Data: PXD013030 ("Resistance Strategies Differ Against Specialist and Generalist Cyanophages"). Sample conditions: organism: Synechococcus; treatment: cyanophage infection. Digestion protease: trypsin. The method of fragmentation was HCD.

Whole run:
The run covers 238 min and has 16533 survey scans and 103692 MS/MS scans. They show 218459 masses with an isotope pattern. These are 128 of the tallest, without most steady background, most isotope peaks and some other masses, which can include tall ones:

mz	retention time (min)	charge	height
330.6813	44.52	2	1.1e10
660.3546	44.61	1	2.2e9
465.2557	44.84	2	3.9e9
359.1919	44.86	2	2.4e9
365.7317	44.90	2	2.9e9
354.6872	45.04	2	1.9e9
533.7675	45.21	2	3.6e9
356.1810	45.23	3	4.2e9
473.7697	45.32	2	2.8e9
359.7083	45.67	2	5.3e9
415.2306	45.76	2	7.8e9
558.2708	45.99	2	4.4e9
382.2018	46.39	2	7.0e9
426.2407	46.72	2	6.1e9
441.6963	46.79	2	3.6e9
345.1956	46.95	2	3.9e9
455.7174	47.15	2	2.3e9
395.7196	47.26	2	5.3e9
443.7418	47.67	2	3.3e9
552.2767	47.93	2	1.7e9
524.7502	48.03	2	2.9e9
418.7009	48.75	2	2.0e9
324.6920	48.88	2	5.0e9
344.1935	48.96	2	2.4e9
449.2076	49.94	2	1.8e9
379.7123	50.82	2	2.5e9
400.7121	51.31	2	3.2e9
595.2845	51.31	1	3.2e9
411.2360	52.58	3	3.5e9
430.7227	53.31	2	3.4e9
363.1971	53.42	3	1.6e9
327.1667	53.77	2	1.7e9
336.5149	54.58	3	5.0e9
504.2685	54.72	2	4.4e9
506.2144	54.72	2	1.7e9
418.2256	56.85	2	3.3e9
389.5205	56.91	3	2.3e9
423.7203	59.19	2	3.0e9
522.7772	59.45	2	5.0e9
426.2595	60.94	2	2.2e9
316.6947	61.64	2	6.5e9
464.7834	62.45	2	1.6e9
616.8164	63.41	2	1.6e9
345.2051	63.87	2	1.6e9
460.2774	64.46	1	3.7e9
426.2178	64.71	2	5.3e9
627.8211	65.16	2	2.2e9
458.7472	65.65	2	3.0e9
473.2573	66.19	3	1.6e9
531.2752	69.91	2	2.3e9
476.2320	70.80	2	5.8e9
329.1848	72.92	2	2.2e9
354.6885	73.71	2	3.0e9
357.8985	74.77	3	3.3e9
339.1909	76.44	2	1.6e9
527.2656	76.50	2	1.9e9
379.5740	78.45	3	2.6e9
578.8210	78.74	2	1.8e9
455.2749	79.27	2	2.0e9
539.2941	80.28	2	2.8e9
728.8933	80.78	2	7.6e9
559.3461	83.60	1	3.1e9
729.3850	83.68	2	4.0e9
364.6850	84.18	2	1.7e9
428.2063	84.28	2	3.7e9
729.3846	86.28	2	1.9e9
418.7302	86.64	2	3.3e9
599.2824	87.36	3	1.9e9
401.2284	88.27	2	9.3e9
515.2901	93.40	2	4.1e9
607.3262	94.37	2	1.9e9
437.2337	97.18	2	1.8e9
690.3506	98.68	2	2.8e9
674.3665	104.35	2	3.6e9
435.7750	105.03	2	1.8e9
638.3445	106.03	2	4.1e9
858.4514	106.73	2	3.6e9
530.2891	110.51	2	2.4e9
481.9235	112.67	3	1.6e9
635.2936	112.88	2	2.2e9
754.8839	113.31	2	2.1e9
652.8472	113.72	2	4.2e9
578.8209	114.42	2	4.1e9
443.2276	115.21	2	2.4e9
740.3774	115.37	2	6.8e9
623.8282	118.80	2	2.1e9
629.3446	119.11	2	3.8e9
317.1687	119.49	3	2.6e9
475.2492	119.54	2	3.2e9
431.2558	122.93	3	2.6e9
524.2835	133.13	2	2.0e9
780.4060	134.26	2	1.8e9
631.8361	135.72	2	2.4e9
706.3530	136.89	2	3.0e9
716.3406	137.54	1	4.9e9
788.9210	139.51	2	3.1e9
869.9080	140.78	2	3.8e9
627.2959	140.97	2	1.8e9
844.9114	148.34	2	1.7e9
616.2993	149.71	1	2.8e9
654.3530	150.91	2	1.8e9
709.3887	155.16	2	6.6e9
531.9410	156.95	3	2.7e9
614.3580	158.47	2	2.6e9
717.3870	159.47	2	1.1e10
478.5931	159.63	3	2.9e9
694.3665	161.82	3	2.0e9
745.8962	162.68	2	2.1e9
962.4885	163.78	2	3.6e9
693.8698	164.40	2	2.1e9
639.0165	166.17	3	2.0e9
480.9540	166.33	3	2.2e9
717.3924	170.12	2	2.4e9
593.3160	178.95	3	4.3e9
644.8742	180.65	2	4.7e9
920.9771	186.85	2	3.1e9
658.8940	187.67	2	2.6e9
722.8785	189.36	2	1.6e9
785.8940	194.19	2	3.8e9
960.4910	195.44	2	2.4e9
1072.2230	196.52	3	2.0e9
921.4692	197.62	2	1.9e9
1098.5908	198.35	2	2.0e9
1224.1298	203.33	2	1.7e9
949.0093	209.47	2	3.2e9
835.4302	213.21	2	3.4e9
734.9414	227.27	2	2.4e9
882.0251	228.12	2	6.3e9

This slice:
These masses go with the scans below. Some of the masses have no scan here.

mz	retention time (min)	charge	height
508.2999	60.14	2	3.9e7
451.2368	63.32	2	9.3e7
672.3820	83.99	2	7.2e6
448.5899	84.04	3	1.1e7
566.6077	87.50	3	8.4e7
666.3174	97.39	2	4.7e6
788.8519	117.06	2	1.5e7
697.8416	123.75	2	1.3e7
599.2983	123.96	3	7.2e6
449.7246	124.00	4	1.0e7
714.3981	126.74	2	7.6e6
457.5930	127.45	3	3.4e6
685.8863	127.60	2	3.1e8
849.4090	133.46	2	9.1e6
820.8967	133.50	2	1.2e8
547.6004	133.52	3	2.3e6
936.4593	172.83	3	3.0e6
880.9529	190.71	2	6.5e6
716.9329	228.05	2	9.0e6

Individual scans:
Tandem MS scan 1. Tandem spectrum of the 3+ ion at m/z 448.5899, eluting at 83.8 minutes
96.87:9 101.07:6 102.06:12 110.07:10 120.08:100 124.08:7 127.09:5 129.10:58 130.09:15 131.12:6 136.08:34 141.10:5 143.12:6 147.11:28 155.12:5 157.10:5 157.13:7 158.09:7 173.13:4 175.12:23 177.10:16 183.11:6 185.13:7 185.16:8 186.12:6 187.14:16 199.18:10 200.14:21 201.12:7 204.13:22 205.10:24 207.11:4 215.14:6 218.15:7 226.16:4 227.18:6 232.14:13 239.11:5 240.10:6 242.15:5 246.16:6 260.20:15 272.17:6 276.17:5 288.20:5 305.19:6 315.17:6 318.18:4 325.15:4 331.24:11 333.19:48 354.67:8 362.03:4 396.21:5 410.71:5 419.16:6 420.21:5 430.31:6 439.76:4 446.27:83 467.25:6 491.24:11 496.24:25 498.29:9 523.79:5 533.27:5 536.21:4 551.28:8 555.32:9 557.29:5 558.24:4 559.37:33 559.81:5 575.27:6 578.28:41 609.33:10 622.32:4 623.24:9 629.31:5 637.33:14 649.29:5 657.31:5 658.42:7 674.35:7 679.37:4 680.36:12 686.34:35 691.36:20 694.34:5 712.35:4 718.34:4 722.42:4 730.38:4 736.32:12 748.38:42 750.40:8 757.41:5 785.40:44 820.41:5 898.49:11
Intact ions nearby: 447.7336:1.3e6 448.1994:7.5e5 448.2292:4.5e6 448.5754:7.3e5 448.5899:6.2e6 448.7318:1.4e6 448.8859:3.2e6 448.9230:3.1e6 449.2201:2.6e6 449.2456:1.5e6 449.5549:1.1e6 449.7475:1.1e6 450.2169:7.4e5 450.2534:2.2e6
Proposed peptide: KPTETEVIITGR
Posterior probability: 99%
Annotated peaks: 175.12 is y1 +R, 232.14 is y2 +G, 333.19 is y3 +T, 446.27 is y4 +I, 658.42 is y6 +VI, 559.81 is y10²⁺, 226.16 is b2 +KP, 557.29 is b5 +TET, 686.34 is b6 +E, 785.40 is b7 +V, 898.49 is b8 +I, 158.09 is y1-NH3, 757.41 is a7, 558.24 is int(PTETE), 657.31 is int(PTETEV), 102.06 is immonium E

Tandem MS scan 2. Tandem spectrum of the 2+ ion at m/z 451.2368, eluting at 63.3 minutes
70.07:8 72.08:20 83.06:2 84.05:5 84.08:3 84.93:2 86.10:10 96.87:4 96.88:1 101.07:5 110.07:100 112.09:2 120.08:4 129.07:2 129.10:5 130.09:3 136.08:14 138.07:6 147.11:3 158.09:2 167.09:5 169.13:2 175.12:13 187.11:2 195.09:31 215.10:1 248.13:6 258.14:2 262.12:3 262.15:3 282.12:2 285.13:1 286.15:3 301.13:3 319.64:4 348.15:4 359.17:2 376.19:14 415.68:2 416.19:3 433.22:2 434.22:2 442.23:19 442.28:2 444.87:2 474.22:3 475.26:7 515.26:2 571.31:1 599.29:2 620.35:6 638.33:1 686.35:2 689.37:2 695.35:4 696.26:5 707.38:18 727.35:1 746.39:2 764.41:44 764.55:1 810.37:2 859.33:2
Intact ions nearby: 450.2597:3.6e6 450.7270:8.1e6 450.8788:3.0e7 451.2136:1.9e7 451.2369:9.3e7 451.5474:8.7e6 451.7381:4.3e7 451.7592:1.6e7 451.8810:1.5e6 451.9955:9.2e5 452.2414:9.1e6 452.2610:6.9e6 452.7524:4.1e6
Proposed peptide: HGSGLFQR
Posterior probability: 99%
Annotated peaks: 175.12 is y1 +R, 620.35 is y5, 707.38 is y6 +S, 764.41 is y7 +G, 195.09 is b2 +HG, 282.12 is b3 +S, 599.29 is b6 +GLF, 727.35 is b7 +Q, 158.09 is y1-NH3, 286.15 is y2-NH3, 433.22 is y3-NH3, 689.37 is y6-H2O, 746.39 is y7-H2O, 434.22 is b5-H2O, 167.09 is a2, 442.23 is p-H2O²⁺, 258.14 is int(SGL), 84.05 is immonium Q-NH3, 86.10 is immonium L/I, 101.07 is immonium Q, 110.07 is immonium H, 112.09 is immonium R-NH3, 120.08 is immonium F

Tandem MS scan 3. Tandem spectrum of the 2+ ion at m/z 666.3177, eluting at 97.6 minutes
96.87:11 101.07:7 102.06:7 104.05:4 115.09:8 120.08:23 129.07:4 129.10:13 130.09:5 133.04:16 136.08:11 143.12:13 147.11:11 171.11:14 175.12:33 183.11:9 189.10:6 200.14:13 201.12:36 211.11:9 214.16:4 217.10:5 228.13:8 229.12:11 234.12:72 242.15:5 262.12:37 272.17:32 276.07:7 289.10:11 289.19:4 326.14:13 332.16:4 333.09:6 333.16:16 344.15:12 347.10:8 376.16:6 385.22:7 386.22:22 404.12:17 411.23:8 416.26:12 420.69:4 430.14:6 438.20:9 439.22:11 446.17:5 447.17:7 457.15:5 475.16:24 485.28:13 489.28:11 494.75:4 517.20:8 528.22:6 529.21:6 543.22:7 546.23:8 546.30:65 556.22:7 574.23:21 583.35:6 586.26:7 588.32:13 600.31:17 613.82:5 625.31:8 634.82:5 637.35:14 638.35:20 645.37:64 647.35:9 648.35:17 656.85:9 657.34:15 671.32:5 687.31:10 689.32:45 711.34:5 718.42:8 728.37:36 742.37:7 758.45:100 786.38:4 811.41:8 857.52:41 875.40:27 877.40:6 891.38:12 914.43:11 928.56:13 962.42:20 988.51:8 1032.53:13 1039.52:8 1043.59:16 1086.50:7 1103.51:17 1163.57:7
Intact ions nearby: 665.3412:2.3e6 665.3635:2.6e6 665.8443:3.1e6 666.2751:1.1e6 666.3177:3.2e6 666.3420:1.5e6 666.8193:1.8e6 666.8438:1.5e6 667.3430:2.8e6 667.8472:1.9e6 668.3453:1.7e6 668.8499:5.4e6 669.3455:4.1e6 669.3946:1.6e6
Proposed peptide: EVDLM[+15.9949]QDVNPR
Posterior probability: 99%
Annotated peaks: 175.12 is y1 +R, 272.17 is y2 +P, 386.22 is y3 +N, 485.28 is y4 +V, 600.31 is y5 +D, 728.37 is y6 +Q, 875.40 is y7 +M[+15.9949], 438.20 is y7²⁺, 494.75 is y8²⁺ +L, 1103.51 is y9 +D, 229.12 is b2 +EV, 344.15 is b3 +D, 711.34 is y6-NH3, 1039.52 is y9-CH4SO, 211.11 is b2-H2O, 326.14 is b3-H2O, 439.22 is b4-H2O, 586.26 is b5-H2O, 102.06 is a1, 201.12 is a2, 376.16 is int(DLM[+15.9949]), 101.07 is immonium Q, 104.05 is immonium M
Probable co-eluting peptide: RLDEIDGDLQR, 2+, precursor 665.34. Ions: 385.22 is b3, 416.26 is y3, 588.32 is y5, 742.37 is b6

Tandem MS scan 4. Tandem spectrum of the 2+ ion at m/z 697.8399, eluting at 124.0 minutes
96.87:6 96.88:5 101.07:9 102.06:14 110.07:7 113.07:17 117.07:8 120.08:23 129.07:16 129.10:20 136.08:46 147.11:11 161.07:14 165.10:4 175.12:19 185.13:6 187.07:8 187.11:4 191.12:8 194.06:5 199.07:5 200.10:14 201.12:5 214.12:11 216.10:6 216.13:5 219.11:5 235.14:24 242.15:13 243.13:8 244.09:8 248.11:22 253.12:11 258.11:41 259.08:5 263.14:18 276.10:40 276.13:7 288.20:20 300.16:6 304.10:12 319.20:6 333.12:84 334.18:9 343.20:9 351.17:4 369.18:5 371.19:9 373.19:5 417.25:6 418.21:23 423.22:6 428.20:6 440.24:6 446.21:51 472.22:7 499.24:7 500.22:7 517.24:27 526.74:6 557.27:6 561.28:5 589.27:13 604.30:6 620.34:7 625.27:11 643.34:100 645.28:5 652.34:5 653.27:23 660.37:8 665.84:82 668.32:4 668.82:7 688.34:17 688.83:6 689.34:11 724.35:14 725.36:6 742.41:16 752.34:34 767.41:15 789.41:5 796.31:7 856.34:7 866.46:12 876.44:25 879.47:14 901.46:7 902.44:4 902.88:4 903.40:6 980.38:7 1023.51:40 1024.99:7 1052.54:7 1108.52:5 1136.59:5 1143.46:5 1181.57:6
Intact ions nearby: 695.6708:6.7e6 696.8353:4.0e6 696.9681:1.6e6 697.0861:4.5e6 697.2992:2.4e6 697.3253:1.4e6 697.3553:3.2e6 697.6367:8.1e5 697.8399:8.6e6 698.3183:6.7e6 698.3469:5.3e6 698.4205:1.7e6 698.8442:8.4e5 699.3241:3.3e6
Proposed peptide: [-17.0265]-QGLSM[+15.9949]HVPEELR
Posterior probability: 99%
Annotated peaks: 175.12 is y1 +R, 288.20 is y2 +L, 417.25 is y3 +E, 643.34 is y5 +PE, 742.41 is y6 +V, 879.47 is y7 +H, 440.24 is y7²⁺, 557.27 is y9²⁺ +SM[+15.9949], 369.18 is b4, 653.27 is b6 +M[+15.9949]H, 752.34 is b7 +V, 351.17 is b4-H2O, 589.27 is b6-CH4SO, 688.34 is b7-CH4SO, 625.27 is a6, 724.35 is a7, 665.84 is p-CH4SO²⁺, 688.83 is p-H2O²⁺, 101.07 is immonium Q, 102.06 is immonium E, 110.07 is immonium H
Probable co-eluting peptide: AGEIFSENNLTAK, 2+, precursor 697.35. Ions: 129.07 is b2, 147.11 is y1, 258.11 is b3, 319.20 is y3, 371.19 is b4, 660.37 is y6, 789.41 is y7, 876.44 is y8, 1023.51 is y9, 1136.59 is y10

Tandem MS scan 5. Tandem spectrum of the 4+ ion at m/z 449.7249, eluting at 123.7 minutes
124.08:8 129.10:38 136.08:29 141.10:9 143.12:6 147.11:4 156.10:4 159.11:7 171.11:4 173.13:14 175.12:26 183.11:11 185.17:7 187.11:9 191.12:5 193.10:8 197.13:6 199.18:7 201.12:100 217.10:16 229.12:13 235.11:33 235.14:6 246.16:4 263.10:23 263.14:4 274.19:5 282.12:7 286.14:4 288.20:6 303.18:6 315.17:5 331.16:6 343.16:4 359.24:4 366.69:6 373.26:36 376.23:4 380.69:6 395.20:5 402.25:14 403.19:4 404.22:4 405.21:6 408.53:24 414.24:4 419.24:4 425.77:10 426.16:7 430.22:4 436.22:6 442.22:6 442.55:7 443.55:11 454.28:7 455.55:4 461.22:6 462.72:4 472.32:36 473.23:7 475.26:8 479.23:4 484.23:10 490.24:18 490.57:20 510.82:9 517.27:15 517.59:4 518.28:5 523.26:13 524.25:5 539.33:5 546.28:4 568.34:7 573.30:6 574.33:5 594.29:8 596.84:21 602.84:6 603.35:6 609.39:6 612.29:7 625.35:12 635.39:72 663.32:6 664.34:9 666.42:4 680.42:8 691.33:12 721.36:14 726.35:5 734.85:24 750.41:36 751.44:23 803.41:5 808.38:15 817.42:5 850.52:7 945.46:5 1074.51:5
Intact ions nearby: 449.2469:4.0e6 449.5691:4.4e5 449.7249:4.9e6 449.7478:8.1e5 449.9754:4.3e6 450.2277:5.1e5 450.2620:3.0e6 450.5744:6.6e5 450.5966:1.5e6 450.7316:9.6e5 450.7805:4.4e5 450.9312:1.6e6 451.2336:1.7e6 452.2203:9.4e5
Proposed peptide: DLVSGHLEHSGFDVQR
Posterior probability: 99%
Annotated peaks: 175.12 is y1 +R, 303.18 is y2 +Q, 402.25 is y3 +V, 517.27 is y4 +D, 664.34 is y5 +F, 721.36 is y6 +G, 945.46 is y8 +HS, 473.23 is y8²⁺, 594.29 is y10²⁺ +LE, 442.22 is y11³⁺ +H, 691.33 is y12²⁺ +G, 461.22 is y12³⁺, 734.85 is y13²⁺ +S, 490.24 is y13³⁺, 523.26 is y14³⁺ +V, 229.12 is b2 +DL, 201.12 is a2, 282.12 is int(SGH), 343.16 is int(DVQ), 395.20 is int(SGHL), 442.55 is y11³⁺ iso1, 490.57 is y13³⁺ iso1
Probable co-eluting peptide: FDYVVVR, 2+, precursor 449.25. Ions: 263.10 is b2, 274.19 is y2, 373.26 is y3, 426.16 is b3, 472.32 is y4, 635.39 is y5, 750.41 is y6

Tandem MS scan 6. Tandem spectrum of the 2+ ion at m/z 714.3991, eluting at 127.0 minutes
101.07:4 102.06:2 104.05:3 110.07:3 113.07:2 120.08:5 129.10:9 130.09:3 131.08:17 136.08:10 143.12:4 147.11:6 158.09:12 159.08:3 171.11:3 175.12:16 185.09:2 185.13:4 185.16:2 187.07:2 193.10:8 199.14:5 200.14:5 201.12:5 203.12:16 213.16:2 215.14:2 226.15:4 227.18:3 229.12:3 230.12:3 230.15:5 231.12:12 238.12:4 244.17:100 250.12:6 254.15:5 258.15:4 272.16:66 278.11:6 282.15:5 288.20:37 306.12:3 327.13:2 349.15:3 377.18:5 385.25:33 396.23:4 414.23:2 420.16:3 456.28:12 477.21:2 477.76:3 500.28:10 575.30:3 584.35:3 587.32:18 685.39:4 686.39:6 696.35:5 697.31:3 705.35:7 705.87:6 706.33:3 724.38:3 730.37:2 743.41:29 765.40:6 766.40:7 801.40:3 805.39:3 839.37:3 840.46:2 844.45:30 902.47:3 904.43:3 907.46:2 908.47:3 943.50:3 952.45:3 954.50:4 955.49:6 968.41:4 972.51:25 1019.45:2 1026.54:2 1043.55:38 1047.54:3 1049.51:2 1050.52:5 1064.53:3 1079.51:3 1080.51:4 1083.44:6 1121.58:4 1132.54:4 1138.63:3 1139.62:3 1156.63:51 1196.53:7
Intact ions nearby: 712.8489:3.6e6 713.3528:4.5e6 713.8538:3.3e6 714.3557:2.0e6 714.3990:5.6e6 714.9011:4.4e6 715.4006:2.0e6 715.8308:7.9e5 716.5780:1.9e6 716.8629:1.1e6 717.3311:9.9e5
Proposed peptide: [+57.0215]-TILAQTGVSPDIR
Posterior probability: 75%
Not ruled out: other (25%)
Annotated peaks: 175.12 is y1 +R, 288.20 is y2 +I, 500.28 is y4 +PD, 587.32 is y5 +S, 686.39 is y6 +V, 743.41 is y7 +G, 844.45 is y8 +T, 972.51 is y9 +Q, 1043.55 is y10 +A, 1156.63 is y11 +L, 159.08 is b1 +[+57.0215]-T, 272.16 is b2 +I, 385.25 is b3 +L, 456.28 is b4 +A, 584.35 is b5 +Q, 685.39 is b6 +T, 158.09 is y1-NH3, 954.50 is y9-H2O, 955.49 is y9-NH3, 477.76 is y9-H2O²⁺, 1138.63 is y11-H2O, 254.15 is b2-H2O, 131.08 is a1, 244.17 is a2, 185.09 is int(SP), 185.13 is int(LA), 201.12 is int(DI-CO), 227.18 is int(IL), 229.12 is int(DI), 230.12 is int(QT), 258.15 is int(TGV), 414.23 is int(LAQT), 101.07 is immonium Q, 1139.62 is y11-H2O iso1

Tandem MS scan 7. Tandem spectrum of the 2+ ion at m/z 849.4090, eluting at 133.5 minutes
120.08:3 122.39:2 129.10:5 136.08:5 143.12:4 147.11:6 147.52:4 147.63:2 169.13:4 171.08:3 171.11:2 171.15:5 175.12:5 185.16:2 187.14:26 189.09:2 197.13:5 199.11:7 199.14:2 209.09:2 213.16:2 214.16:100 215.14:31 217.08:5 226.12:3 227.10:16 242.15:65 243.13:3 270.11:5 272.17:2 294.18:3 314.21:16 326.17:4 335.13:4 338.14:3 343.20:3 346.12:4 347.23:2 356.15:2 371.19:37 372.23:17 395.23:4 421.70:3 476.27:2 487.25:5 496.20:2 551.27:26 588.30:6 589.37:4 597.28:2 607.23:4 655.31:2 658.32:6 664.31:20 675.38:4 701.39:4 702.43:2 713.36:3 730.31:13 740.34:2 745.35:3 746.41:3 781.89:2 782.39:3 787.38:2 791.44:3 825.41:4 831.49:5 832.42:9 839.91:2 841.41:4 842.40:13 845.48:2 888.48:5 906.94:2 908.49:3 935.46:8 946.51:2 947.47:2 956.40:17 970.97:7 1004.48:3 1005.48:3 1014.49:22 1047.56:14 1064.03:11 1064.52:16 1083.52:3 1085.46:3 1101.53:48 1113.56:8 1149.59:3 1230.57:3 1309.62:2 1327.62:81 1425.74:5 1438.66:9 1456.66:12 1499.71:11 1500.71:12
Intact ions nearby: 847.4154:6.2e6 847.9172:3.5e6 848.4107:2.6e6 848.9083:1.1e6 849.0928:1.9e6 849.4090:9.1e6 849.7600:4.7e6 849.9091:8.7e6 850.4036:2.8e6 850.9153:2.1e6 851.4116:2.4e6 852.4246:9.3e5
Proposed peptide: [+57.0215]-ALEPEPGDMLTDPQK
Posterior probability: 70%
Not ruled out: other (30%)
Annotated peaks: 147.11 is y1 +K, 372.23 is y3 +PQ, 487.25 is y4 +D, 588.30 is y5 +T, 701.39 is y6 +L, 832.42 is y7 +M, 1004.48 is y9 +GD, 1101.53 is y10 +P, 551.27 is y10²⁺, 1230.57 is y11 +E, 1327.62 is y12 +P, 664.31 is y12²⁺, 1456.66 is y13 +E, 242.15 is b2 +[+57.0215]-AL, 371.19 is b3 +E, 597.28 is b5 +PE, 129.10 is y1-H2O, 1083.52 is y10-H2O, 1309.62 is y12-H2O, 655.31 is y12-H2O²⁺, 1438.66 is y13-H2O, 214.16 is a2, 343.20 is a3, 187.14 is int(LT-CO), 189.09 is int(TD-CO), 197.13 is int(LT-H2O), 199.11 is int(EP-CO), 209.09 is int(EP-H2O), 215.14 is int(LT), 217.08 is int(TD), 226.12 is int(PQ), 227.10 is int(EP), 270.11 is int(PGD), 338.14 is int(EPE-H2O), 356.15 is int(EPE), 496.20 is int(PEPGD), 1005.48 is y9 iso1

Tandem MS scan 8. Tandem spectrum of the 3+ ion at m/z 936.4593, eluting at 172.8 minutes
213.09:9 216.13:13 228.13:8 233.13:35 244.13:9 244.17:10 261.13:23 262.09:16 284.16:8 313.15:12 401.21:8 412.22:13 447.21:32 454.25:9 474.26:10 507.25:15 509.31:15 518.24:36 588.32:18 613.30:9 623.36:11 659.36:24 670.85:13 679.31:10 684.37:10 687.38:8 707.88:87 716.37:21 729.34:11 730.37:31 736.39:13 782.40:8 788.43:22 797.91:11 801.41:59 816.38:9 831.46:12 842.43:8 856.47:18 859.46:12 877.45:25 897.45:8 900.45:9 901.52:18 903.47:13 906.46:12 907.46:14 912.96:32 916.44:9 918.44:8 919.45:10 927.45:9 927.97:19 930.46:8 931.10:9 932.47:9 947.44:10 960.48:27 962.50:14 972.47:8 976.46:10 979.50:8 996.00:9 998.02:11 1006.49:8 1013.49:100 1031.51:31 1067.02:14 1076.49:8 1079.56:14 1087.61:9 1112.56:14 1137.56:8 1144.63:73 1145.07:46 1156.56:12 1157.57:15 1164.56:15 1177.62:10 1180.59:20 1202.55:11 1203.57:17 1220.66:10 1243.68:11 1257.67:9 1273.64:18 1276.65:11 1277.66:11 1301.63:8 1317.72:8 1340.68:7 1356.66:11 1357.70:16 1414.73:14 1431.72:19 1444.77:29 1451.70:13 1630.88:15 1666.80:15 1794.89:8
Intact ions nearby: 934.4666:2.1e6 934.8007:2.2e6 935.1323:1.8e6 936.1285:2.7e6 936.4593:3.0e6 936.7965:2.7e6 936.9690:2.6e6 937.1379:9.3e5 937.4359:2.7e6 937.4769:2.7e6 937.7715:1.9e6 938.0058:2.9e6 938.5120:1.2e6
Proposed peptide: M[+15.9949]IWAPSNPVKPDVDQVPDPVSDLDR with an M+1 precursor
Posterior probability: 90%
Annotated peaks: 801.41 is y7, 401.21 is y7²⁺, 916.44 is y8 +D, 1013.49 is y9 +P, 507.25 is y9²⁺, 1112.56 is y10 +V, 1666.80 is y15, 1794.89 is y16 +K, 996.00 is y18²⁺ +PV, 1180.59 is y22²⁺, 1273.64 is y23²⁺ +W, 261.13 is b2 +M[+15.9949]I, 447.21 is b3 +W, 518.24 is b4 +A, 816.38 is b7 +PSN, 897.45 is b16²⁺, 1145.07 is b21²⁺, 454.25 is b4-CH4SO, 233.13 is a2, 930.46 is p-NH3³⁺, 284.16 is int(PVS), 623.36 is int(PSNPVK)

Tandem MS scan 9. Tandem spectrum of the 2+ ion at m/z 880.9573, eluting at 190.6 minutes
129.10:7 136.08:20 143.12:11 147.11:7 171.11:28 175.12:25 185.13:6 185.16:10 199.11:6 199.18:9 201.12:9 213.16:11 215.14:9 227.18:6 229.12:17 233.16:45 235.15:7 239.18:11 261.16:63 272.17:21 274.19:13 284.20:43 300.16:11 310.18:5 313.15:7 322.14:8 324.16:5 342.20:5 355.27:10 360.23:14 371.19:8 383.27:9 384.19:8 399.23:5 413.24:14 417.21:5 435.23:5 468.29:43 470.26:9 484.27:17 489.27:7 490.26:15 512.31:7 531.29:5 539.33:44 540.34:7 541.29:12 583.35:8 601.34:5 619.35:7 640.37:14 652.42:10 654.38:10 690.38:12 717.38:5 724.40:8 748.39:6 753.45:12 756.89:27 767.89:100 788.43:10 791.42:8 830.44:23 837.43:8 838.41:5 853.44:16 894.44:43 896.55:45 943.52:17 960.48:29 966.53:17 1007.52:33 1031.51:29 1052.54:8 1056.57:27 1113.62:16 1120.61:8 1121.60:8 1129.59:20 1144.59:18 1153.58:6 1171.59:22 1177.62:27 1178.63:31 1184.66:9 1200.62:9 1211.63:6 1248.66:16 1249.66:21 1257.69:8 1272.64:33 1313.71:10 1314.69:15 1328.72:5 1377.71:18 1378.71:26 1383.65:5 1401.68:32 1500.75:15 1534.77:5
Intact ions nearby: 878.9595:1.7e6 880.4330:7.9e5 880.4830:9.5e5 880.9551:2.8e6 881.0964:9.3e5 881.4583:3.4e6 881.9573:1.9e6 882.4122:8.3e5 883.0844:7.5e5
Proposed peptide: FLVETDC[+57.0215]PFLAPVPR
Posterior probability: 99%
Annotated peaks: 175.12 is y1 +R, 272.17 is y2 +P, 468.29 is y4 +PV, 539.33 is y5 +A, 652.42 is y6 +L, 1056.57 is y9 +C[+57.0215]PF, 1171.59 is y10 +D, 1272.64 is y11 +T, 1401.68 is y12 +E, 1500.75 is y13 +V, 261.16 is b2 +FL, 360.23 is b3 +V, 489.27 is b4 +E, 1153.58 is y10-H2O, 233.16 is a2, 342.20 is int(LVE)
Probable co-eluting peptide: VALVEAGIIGM[+15.9949]TVSEVR, 2+, precursor 880.48. Ions: 171.11 is b2, 274.19 is y2, 284.20 is b3, 383.27 is b4, 490.26 is y4, 512.31 is b5, 583.35 is b6, 640.37 is b7, 690.38 is y6, 753.45 is b8, 894.44 is y8, 1007.52 is y9, 1120.61 is y10, 1177.62 is y11, 1248.66 is y12, 1377.71 is y13

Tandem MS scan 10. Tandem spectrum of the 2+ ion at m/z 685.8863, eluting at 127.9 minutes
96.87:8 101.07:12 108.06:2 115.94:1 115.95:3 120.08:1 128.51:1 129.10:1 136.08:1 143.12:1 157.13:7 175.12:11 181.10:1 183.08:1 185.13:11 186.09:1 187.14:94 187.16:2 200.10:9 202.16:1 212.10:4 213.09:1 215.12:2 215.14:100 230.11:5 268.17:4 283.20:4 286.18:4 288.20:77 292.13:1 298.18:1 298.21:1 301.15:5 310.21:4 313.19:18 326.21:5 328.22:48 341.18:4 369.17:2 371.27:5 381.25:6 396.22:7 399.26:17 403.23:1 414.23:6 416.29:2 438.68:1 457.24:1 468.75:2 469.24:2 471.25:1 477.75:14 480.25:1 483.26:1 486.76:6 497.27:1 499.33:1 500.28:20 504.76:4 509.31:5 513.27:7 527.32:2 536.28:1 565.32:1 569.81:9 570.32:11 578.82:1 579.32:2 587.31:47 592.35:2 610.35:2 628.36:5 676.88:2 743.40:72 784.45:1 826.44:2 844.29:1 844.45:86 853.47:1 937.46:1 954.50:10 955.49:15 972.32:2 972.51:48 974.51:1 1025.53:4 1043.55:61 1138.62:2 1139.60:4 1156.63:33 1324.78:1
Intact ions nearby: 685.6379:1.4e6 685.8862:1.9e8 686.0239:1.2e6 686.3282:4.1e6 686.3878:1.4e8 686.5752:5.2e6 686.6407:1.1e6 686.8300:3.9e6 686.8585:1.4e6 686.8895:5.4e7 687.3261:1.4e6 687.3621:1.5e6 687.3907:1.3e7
Proposed peptide: TILAQTGVSPDIR
Posterior probability: 99%
Annotated peaks: 175.12 is y1 +R, 288.20 is y2 +I, 403.23 is y3 +D, 500.28 is y4 +P, 587.31 is y5 +S, 743.40 is y7 +GV, 844.45 is y8 +T, 972.51 is y9 +Q, 486.76 is y9²⁺, 1043.55 is y10 +A, 1156.63 is y11 +L, 578.82 is y11²⁺, 215.14 is b2 +TI, 328.22 is b3 +L, 399.26 is b4 +A, 527.32 is b5 +Q, 628.36 is b6 +T, 483.26 is y4-NH3, 826.44 is y8-H2O, 954.50 is y9-H2O, 955.49 is y9-NH3, 477.75 is y9-H2O²⁺, 1025.53 is y10-H2O, 513.27 is y10-H2O²⁺, 1138.62 is y11-H2O, 1139.60 is y11-NH3, 569.81 is y11-H2O²⁺, 310.21 is b3-H2O, 381.25 is b4-H2O, 509.31 is b5-H2O, 610.35 is b6-H2O, 853.47 is b9-H2O, 187.14 is a2, 371.27 is a4, 499.33 is a5, 676.88 is p-H2O²⁺, 157.13 is int(LA-CO), 185.13 is int(LA), 200.10 is int(AQ), 212.10 is int(QT-H2O), 213.09 is int(PD), 230.11 is int(QT), 298.21 is int(ILA), 301.15 is int(AQT), 313.19 is int(LAQ), 341.18 is int(GVSP), 414.23 is int(LAQT), 101.07 is immonium Q, 570.32 is y11-H2O²⁺ iso1, 579.32 is y11²⁺ iso1

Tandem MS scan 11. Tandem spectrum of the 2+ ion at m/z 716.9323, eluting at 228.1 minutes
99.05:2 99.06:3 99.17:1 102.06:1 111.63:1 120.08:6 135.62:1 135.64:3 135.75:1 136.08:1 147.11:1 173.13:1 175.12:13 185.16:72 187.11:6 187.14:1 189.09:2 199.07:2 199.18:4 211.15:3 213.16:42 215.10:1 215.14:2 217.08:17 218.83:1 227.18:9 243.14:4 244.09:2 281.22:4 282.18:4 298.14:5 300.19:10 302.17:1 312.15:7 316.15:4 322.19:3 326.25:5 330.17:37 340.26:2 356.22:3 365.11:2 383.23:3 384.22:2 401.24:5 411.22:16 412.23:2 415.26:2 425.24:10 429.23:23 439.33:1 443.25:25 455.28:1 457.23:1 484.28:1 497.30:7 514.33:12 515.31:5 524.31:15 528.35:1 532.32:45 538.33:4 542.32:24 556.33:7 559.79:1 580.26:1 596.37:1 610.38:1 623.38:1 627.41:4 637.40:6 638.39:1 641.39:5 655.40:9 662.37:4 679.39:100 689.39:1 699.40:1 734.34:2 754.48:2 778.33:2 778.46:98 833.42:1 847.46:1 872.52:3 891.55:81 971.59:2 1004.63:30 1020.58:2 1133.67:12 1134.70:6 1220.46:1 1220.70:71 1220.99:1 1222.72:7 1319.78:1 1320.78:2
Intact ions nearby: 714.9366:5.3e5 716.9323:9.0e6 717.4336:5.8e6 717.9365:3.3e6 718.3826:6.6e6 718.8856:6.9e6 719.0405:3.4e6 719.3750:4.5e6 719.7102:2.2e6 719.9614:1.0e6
Proposed peptide: LVSELLVFPLFR
Posterior probability: 99%
Annotated peaks: 175.12 is y1 +R, 322.19 is y2 +F, 532.32 is y4 +PL, 679.39 is y5 +F, 778.46 is y6 +V, 891.55 is y7 +L, 1004.63 is y8 +L, 1133.67 is y9 +E, 1220.70 is y10 +S, 1319.78 is y11 +V, 213.16 is b2 +LV, 300.19 is b3 +S, 429.23 is b4 +E, 542.32 is b5 +L, 655.40 is b6 +L, 662.37 is y5-NH3, 282.18 is b3-H2O, 411.22 is b4-H2O, 524.31 is b5-H2O, 637.40 is b6-H2O, 185.16 is a2, 514.33 is a5, 627.41 is a6, 187.11 is int(VS), 189.09 is int(SE-CO), 199.07 is int(SE-H2O), 199.18 is int(LL-CO), 211.15 is int(PL), 215.14 is int(EL-CO), 217.08 is int(SE), 227.18 is int(LL), 243.14 is int(EL), 298.14 is int(VSE-H2O), 312.15 is int(SEL-H2O), 316.15 is int(VSE), 326.25 is int(LLV), 330.17 is int(SEL), 443.25 is int(SELL), 455.28 is int(ELLV), 102.06 is immonium E, 120.08 is immonium F, 1320.78 is y11 iso1

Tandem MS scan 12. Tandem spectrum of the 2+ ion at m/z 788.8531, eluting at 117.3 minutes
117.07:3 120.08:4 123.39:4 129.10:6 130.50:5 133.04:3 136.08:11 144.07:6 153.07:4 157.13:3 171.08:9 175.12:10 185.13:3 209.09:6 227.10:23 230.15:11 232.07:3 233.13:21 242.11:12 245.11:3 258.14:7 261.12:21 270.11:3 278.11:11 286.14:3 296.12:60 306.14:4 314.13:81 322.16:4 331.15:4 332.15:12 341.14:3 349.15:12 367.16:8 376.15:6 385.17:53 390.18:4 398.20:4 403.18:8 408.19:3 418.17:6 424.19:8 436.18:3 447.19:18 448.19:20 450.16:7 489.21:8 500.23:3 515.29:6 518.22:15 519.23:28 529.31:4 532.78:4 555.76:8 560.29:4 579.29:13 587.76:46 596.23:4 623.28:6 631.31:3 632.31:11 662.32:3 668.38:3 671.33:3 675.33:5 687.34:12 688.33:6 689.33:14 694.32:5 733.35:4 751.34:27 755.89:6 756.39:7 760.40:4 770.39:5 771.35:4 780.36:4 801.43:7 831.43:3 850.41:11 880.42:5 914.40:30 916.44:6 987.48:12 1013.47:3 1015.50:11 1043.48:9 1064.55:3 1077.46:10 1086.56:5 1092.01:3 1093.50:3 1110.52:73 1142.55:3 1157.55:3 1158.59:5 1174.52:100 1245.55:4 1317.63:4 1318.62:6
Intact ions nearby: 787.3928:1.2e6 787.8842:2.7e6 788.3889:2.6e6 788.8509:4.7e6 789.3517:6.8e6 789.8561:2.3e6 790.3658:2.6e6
Proposed peptide: [+42.0106]-TTSAPYYGDSAVM[+15.9949]R
Posterior probability: 99%
Annotated peaks: 175.12 is y1 +R, 322.16 is y2 +M[+15.9949], 579.29 is y5 +SAV, 694.32 is y6 +D, 751.34 is y7 +G, 914.40 is y8 +Y, 1077.46 is y9 +Y, 1174.52 is y10 +P, 587.76 is y10²⁺, 1245.55 is y11 +A, 623.28 is y11²⁺, 144.07 is b1 +[+42.0106]-T, 245.11 is b2 +T, 332.15 is b3 +S, 403.18 is b4 +A, 515.29 is y5-CH4SO, 687.34 is y7-CH4SO, 850.41 is y8-CH4SO, 1013.47 is y9-CH4SO, 1110.52 is y10-CH4SO, 555.76 is y10-CH4SO²⁺, 227.10 is b2-H2O, 314.13 is b3-H2O, 385.17 is b4-H2O, 233.13 is int(PY-CO), 258.14 is int(SAV), 261.12 is int(PY), 424.19 is int(PYY), 596.23 is int(PYYGD), 136.08 is immonium Y

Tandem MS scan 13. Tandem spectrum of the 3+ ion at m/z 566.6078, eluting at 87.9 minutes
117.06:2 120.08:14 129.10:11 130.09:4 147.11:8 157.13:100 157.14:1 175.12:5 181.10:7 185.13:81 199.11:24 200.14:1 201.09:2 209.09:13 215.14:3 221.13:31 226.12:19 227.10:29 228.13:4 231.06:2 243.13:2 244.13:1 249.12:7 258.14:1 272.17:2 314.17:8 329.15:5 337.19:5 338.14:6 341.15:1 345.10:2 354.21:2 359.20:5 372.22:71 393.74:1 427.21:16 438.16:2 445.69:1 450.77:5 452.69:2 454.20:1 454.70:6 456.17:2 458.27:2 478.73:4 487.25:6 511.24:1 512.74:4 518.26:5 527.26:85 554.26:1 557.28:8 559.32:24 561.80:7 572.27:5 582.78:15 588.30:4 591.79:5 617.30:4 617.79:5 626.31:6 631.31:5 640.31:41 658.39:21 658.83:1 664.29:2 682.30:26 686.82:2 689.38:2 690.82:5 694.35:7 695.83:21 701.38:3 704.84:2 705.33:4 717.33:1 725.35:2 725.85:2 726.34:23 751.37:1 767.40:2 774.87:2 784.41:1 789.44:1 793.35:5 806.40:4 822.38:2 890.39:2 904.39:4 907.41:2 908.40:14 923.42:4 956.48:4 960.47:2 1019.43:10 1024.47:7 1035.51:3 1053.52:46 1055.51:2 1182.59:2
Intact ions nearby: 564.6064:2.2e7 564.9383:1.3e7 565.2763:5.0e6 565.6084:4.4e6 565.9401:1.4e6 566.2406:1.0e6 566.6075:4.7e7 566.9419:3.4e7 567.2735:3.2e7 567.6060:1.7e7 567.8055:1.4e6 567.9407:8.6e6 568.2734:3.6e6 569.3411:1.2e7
Proposed peptide: no confident match

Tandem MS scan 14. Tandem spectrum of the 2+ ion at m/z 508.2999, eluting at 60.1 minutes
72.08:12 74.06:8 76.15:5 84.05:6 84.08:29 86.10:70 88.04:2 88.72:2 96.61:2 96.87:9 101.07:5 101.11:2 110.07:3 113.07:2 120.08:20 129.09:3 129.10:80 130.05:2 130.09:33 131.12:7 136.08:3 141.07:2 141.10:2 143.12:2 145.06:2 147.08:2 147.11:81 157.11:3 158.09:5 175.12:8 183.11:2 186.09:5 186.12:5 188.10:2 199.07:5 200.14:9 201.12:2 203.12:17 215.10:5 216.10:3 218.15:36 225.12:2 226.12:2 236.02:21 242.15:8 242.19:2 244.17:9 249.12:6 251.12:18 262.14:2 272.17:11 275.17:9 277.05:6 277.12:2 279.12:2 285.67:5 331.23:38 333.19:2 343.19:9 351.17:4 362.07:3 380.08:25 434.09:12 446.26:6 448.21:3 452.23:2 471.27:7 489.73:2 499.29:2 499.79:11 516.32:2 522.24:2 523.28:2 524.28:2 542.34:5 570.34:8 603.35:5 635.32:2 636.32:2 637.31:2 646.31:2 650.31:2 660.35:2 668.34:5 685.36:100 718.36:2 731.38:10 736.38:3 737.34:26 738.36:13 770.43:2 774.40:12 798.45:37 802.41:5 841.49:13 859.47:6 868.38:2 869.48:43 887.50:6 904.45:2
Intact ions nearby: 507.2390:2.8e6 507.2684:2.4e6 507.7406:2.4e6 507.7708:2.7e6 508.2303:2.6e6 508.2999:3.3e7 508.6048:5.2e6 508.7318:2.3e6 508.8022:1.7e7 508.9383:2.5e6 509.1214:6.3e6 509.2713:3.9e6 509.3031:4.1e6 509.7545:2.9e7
Proposed peptide: RSQVVDLAK
Posterior probability: 99%
Annotated peaks: 147.11 is y1 +K, 218.15 is y2 +A, 331.23 is y3 +L, 446.26 is y4 +D, 471.27 is b4, 570.34 is b5 +V, 285.67 is b5²⁺, 685.36 is b6 +D, 343.19 is b6²⁺, 798.45 is b7 +L, 869.48 is b8 +A, 129.10 is y1-H2O, 130.09 is y1-NH3, 200.14 is y2-H2O, 201.12 is y2-NH3, 841.49 is y8-H2O, 668.34 is b6-NH3, 542.34 is a5, 499.29 is p-H2O²⁺, 499.79 is p-NH3²⁺, 188.10 is int(SQ-CO), 215.10 is int(VD), 216.10 is int(SQ), 72.08 is immonium V, 84.05 is immonium Q-NH3, 84.08 is immonium K-NH3, 86.10 is immonium L/I, 88.04 is immonium D, 101.07 is immonium Q, 101.11 is immonium K

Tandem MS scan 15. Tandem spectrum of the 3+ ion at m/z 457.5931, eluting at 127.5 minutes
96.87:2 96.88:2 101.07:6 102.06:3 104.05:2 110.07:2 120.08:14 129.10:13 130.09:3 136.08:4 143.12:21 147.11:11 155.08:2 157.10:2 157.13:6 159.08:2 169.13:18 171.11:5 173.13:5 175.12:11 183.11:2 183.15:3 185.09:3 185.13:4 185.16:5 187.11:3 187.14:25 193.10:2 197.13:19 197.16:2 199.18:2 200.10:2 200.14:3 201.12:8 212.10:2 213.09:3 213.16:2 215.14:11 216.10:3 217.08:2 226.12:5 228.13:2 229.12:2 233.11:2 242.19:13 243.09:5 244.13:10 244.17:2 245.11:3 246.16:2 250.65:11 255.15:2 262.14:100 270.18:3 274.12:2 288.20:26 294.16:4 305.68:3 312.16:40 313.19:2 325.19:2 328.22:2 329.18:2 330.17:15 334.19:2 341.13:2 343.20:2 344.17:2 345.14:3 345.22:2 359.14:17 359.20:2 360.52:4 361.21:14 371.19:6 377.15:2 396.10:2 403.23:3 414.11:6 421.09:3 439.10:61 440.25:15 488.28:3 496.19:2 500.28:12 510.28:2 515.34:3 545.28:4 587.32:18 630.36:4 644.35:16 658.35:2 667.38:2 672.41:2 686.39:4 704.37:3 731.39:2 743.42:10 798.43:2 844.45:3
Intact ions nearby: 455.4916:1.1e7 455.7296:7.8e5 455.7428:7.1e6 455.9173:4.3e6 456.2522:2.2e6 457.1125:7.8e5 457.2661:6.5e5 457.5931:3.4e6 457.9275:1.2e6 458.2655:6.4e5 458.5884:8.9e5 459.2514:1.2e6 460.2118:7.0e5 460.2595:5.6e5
The same neutral mass as scan 10, in a different charge state and at about the same time. Shared peaks include scan 10's b2, b3, y1, y2, y3, y4, y5 and y8.
Proposed peptide: TILAQTGVSPDIR
Posterior probability: 99%
Annotated peaks: 175.12 is y1 +R, 288.20 is y2 +I, 403.23 is y3 +D, 500.28 is y4 +P, 250.65 is y4²⁺, 587.32 is y5 +S, 294.16 is y5²⁺, 686.39 is y6 +V, 844.45 is y8 +TG, 215.14 is b2 +TI, 328.22 is b3 +L, 197.13 is b2-H2O, 667.38 is b7-H2O, 187.14 is a2, 226.12 is int(GVS-H2O), 244.13 is int(GVS), 313.19 is int(LAQ), 101.07 is immonium Q

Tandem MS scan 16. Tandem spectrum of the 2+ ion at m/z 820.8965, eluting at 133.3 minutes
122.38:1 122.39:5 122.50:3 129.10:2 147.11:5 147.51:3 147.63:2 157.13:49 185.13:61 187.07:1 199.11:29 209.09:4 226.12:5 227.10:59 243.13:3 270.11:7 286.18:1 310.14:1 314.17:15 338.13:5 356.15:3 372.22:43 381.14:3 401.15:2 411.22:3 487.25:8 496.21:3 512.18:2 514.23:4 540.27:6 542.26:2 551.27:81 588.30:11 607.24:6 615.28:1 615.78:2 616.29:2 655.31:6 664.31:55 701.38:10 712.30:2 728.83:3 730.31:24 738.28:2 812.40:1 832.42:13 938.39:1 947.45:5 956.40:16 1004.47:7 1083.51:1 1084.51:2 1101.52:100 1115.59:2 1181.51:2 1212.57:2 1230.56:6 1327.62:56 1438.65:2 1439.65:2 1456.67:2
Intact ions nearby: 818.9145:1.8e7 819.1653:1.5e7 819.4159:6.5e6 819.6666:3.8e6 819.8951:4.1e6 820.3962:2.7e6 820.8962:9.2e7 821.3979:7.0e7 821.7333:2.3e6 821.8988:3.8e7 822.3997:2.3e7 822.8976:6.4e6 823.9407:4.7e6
Proposed peptide: ALEPEPGDMLTDPQK
Posterior probability: 99%
Annotated peaks: 147.11 is y1 +K, 372.22 is y3 +PQ, 487.25 is y4 +D, 588.30 is y5 +T, 701.38 is y6 +L, 832.42 is y7 +M, 947.45 is y8 +D, 1004.47 is y9 +G, 1101.52 is y10 +P, 551.27 is y10²⁺, 1230.56 is y11 +E, 615.78 is y11²⁺, 1327.62 is y12 +P, 664.31 is y12²⁺, 1456.67 is y13 +E, 728.83 is y13²⁺, 185.13 is b2 +AL, 314.17 is b3 +E, 411.22 is b4 +P, 540.27 is b5 +E, 129.10 is y1-H2O, 1083.51 is y10-H2O, 542.26 is y10-H2O²⁺, 1212.57 is y11-H2O, 655.31 is y12-H2O²⁺, 1438.65 is y13-H2O, 157.13 is a2, 286.18 is a3, 199.11 is int(EP-CO), 209.09 is int(EP-H2O), 226.12 is int(PQ), 227.10 is int(EP), 243.13 is int(LE), 270.11 is int(PGD), 338.13 is int(EPE-H2O), 356.15 is int(EPE), 401.15 is int(PGDM), 496.21 is int(PEPGD), 514.23 is int(PGDML), 615.28 is int(PGDMLT), 616.29 is y11²⁺ iso1, 1439.65 is y13-H2O iso1

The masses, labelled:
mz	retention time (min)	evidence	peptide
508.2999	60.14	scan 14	RSQVVDLAK
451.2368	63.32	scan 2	HGSGLFQR
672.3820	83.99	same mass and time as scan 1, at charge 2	KPTETEVIITGR
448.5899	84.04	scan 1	KPTETEVIITGR
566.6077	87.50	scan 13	unknown
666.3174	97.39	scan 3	EVDLM[+15.9949]QDVNPR
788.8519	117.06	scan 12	[+42.0106]-TTSAPYYGDSAVM[+15.9949]R
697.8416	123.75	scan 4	[-17.0265]-QGLSM[+15.9949]HVPEELR
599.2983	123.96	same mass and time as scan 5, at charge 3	DLVSGHLEHSGFDVQR
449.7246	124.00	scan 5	DLVSGHLEHSGFDVQR
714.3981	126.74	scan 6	[+57.0215]-TILAQTGVSPDIR (uncertain)
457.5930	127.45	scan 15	TILAQTGVSPDIR
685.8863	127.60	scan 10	TILAQTGVSPDIR
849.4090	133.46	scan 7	[+57.0215]-ALEPEPGDMLTDPQK (uncertain)
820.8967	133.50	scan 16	ALEPEPGDMLTDPQK
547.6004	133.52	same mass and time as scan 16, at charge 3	ALEPEPGDMLTDPQK
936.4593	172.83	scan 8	M[+15.9949]IWAPSNPVKPDVDQVPDPVSDLDR with an M+1 precursor
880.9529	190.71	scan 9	FLVETDC[+57.0215]PFLAPVPR
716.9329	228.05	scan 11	LVSELLVFPLFR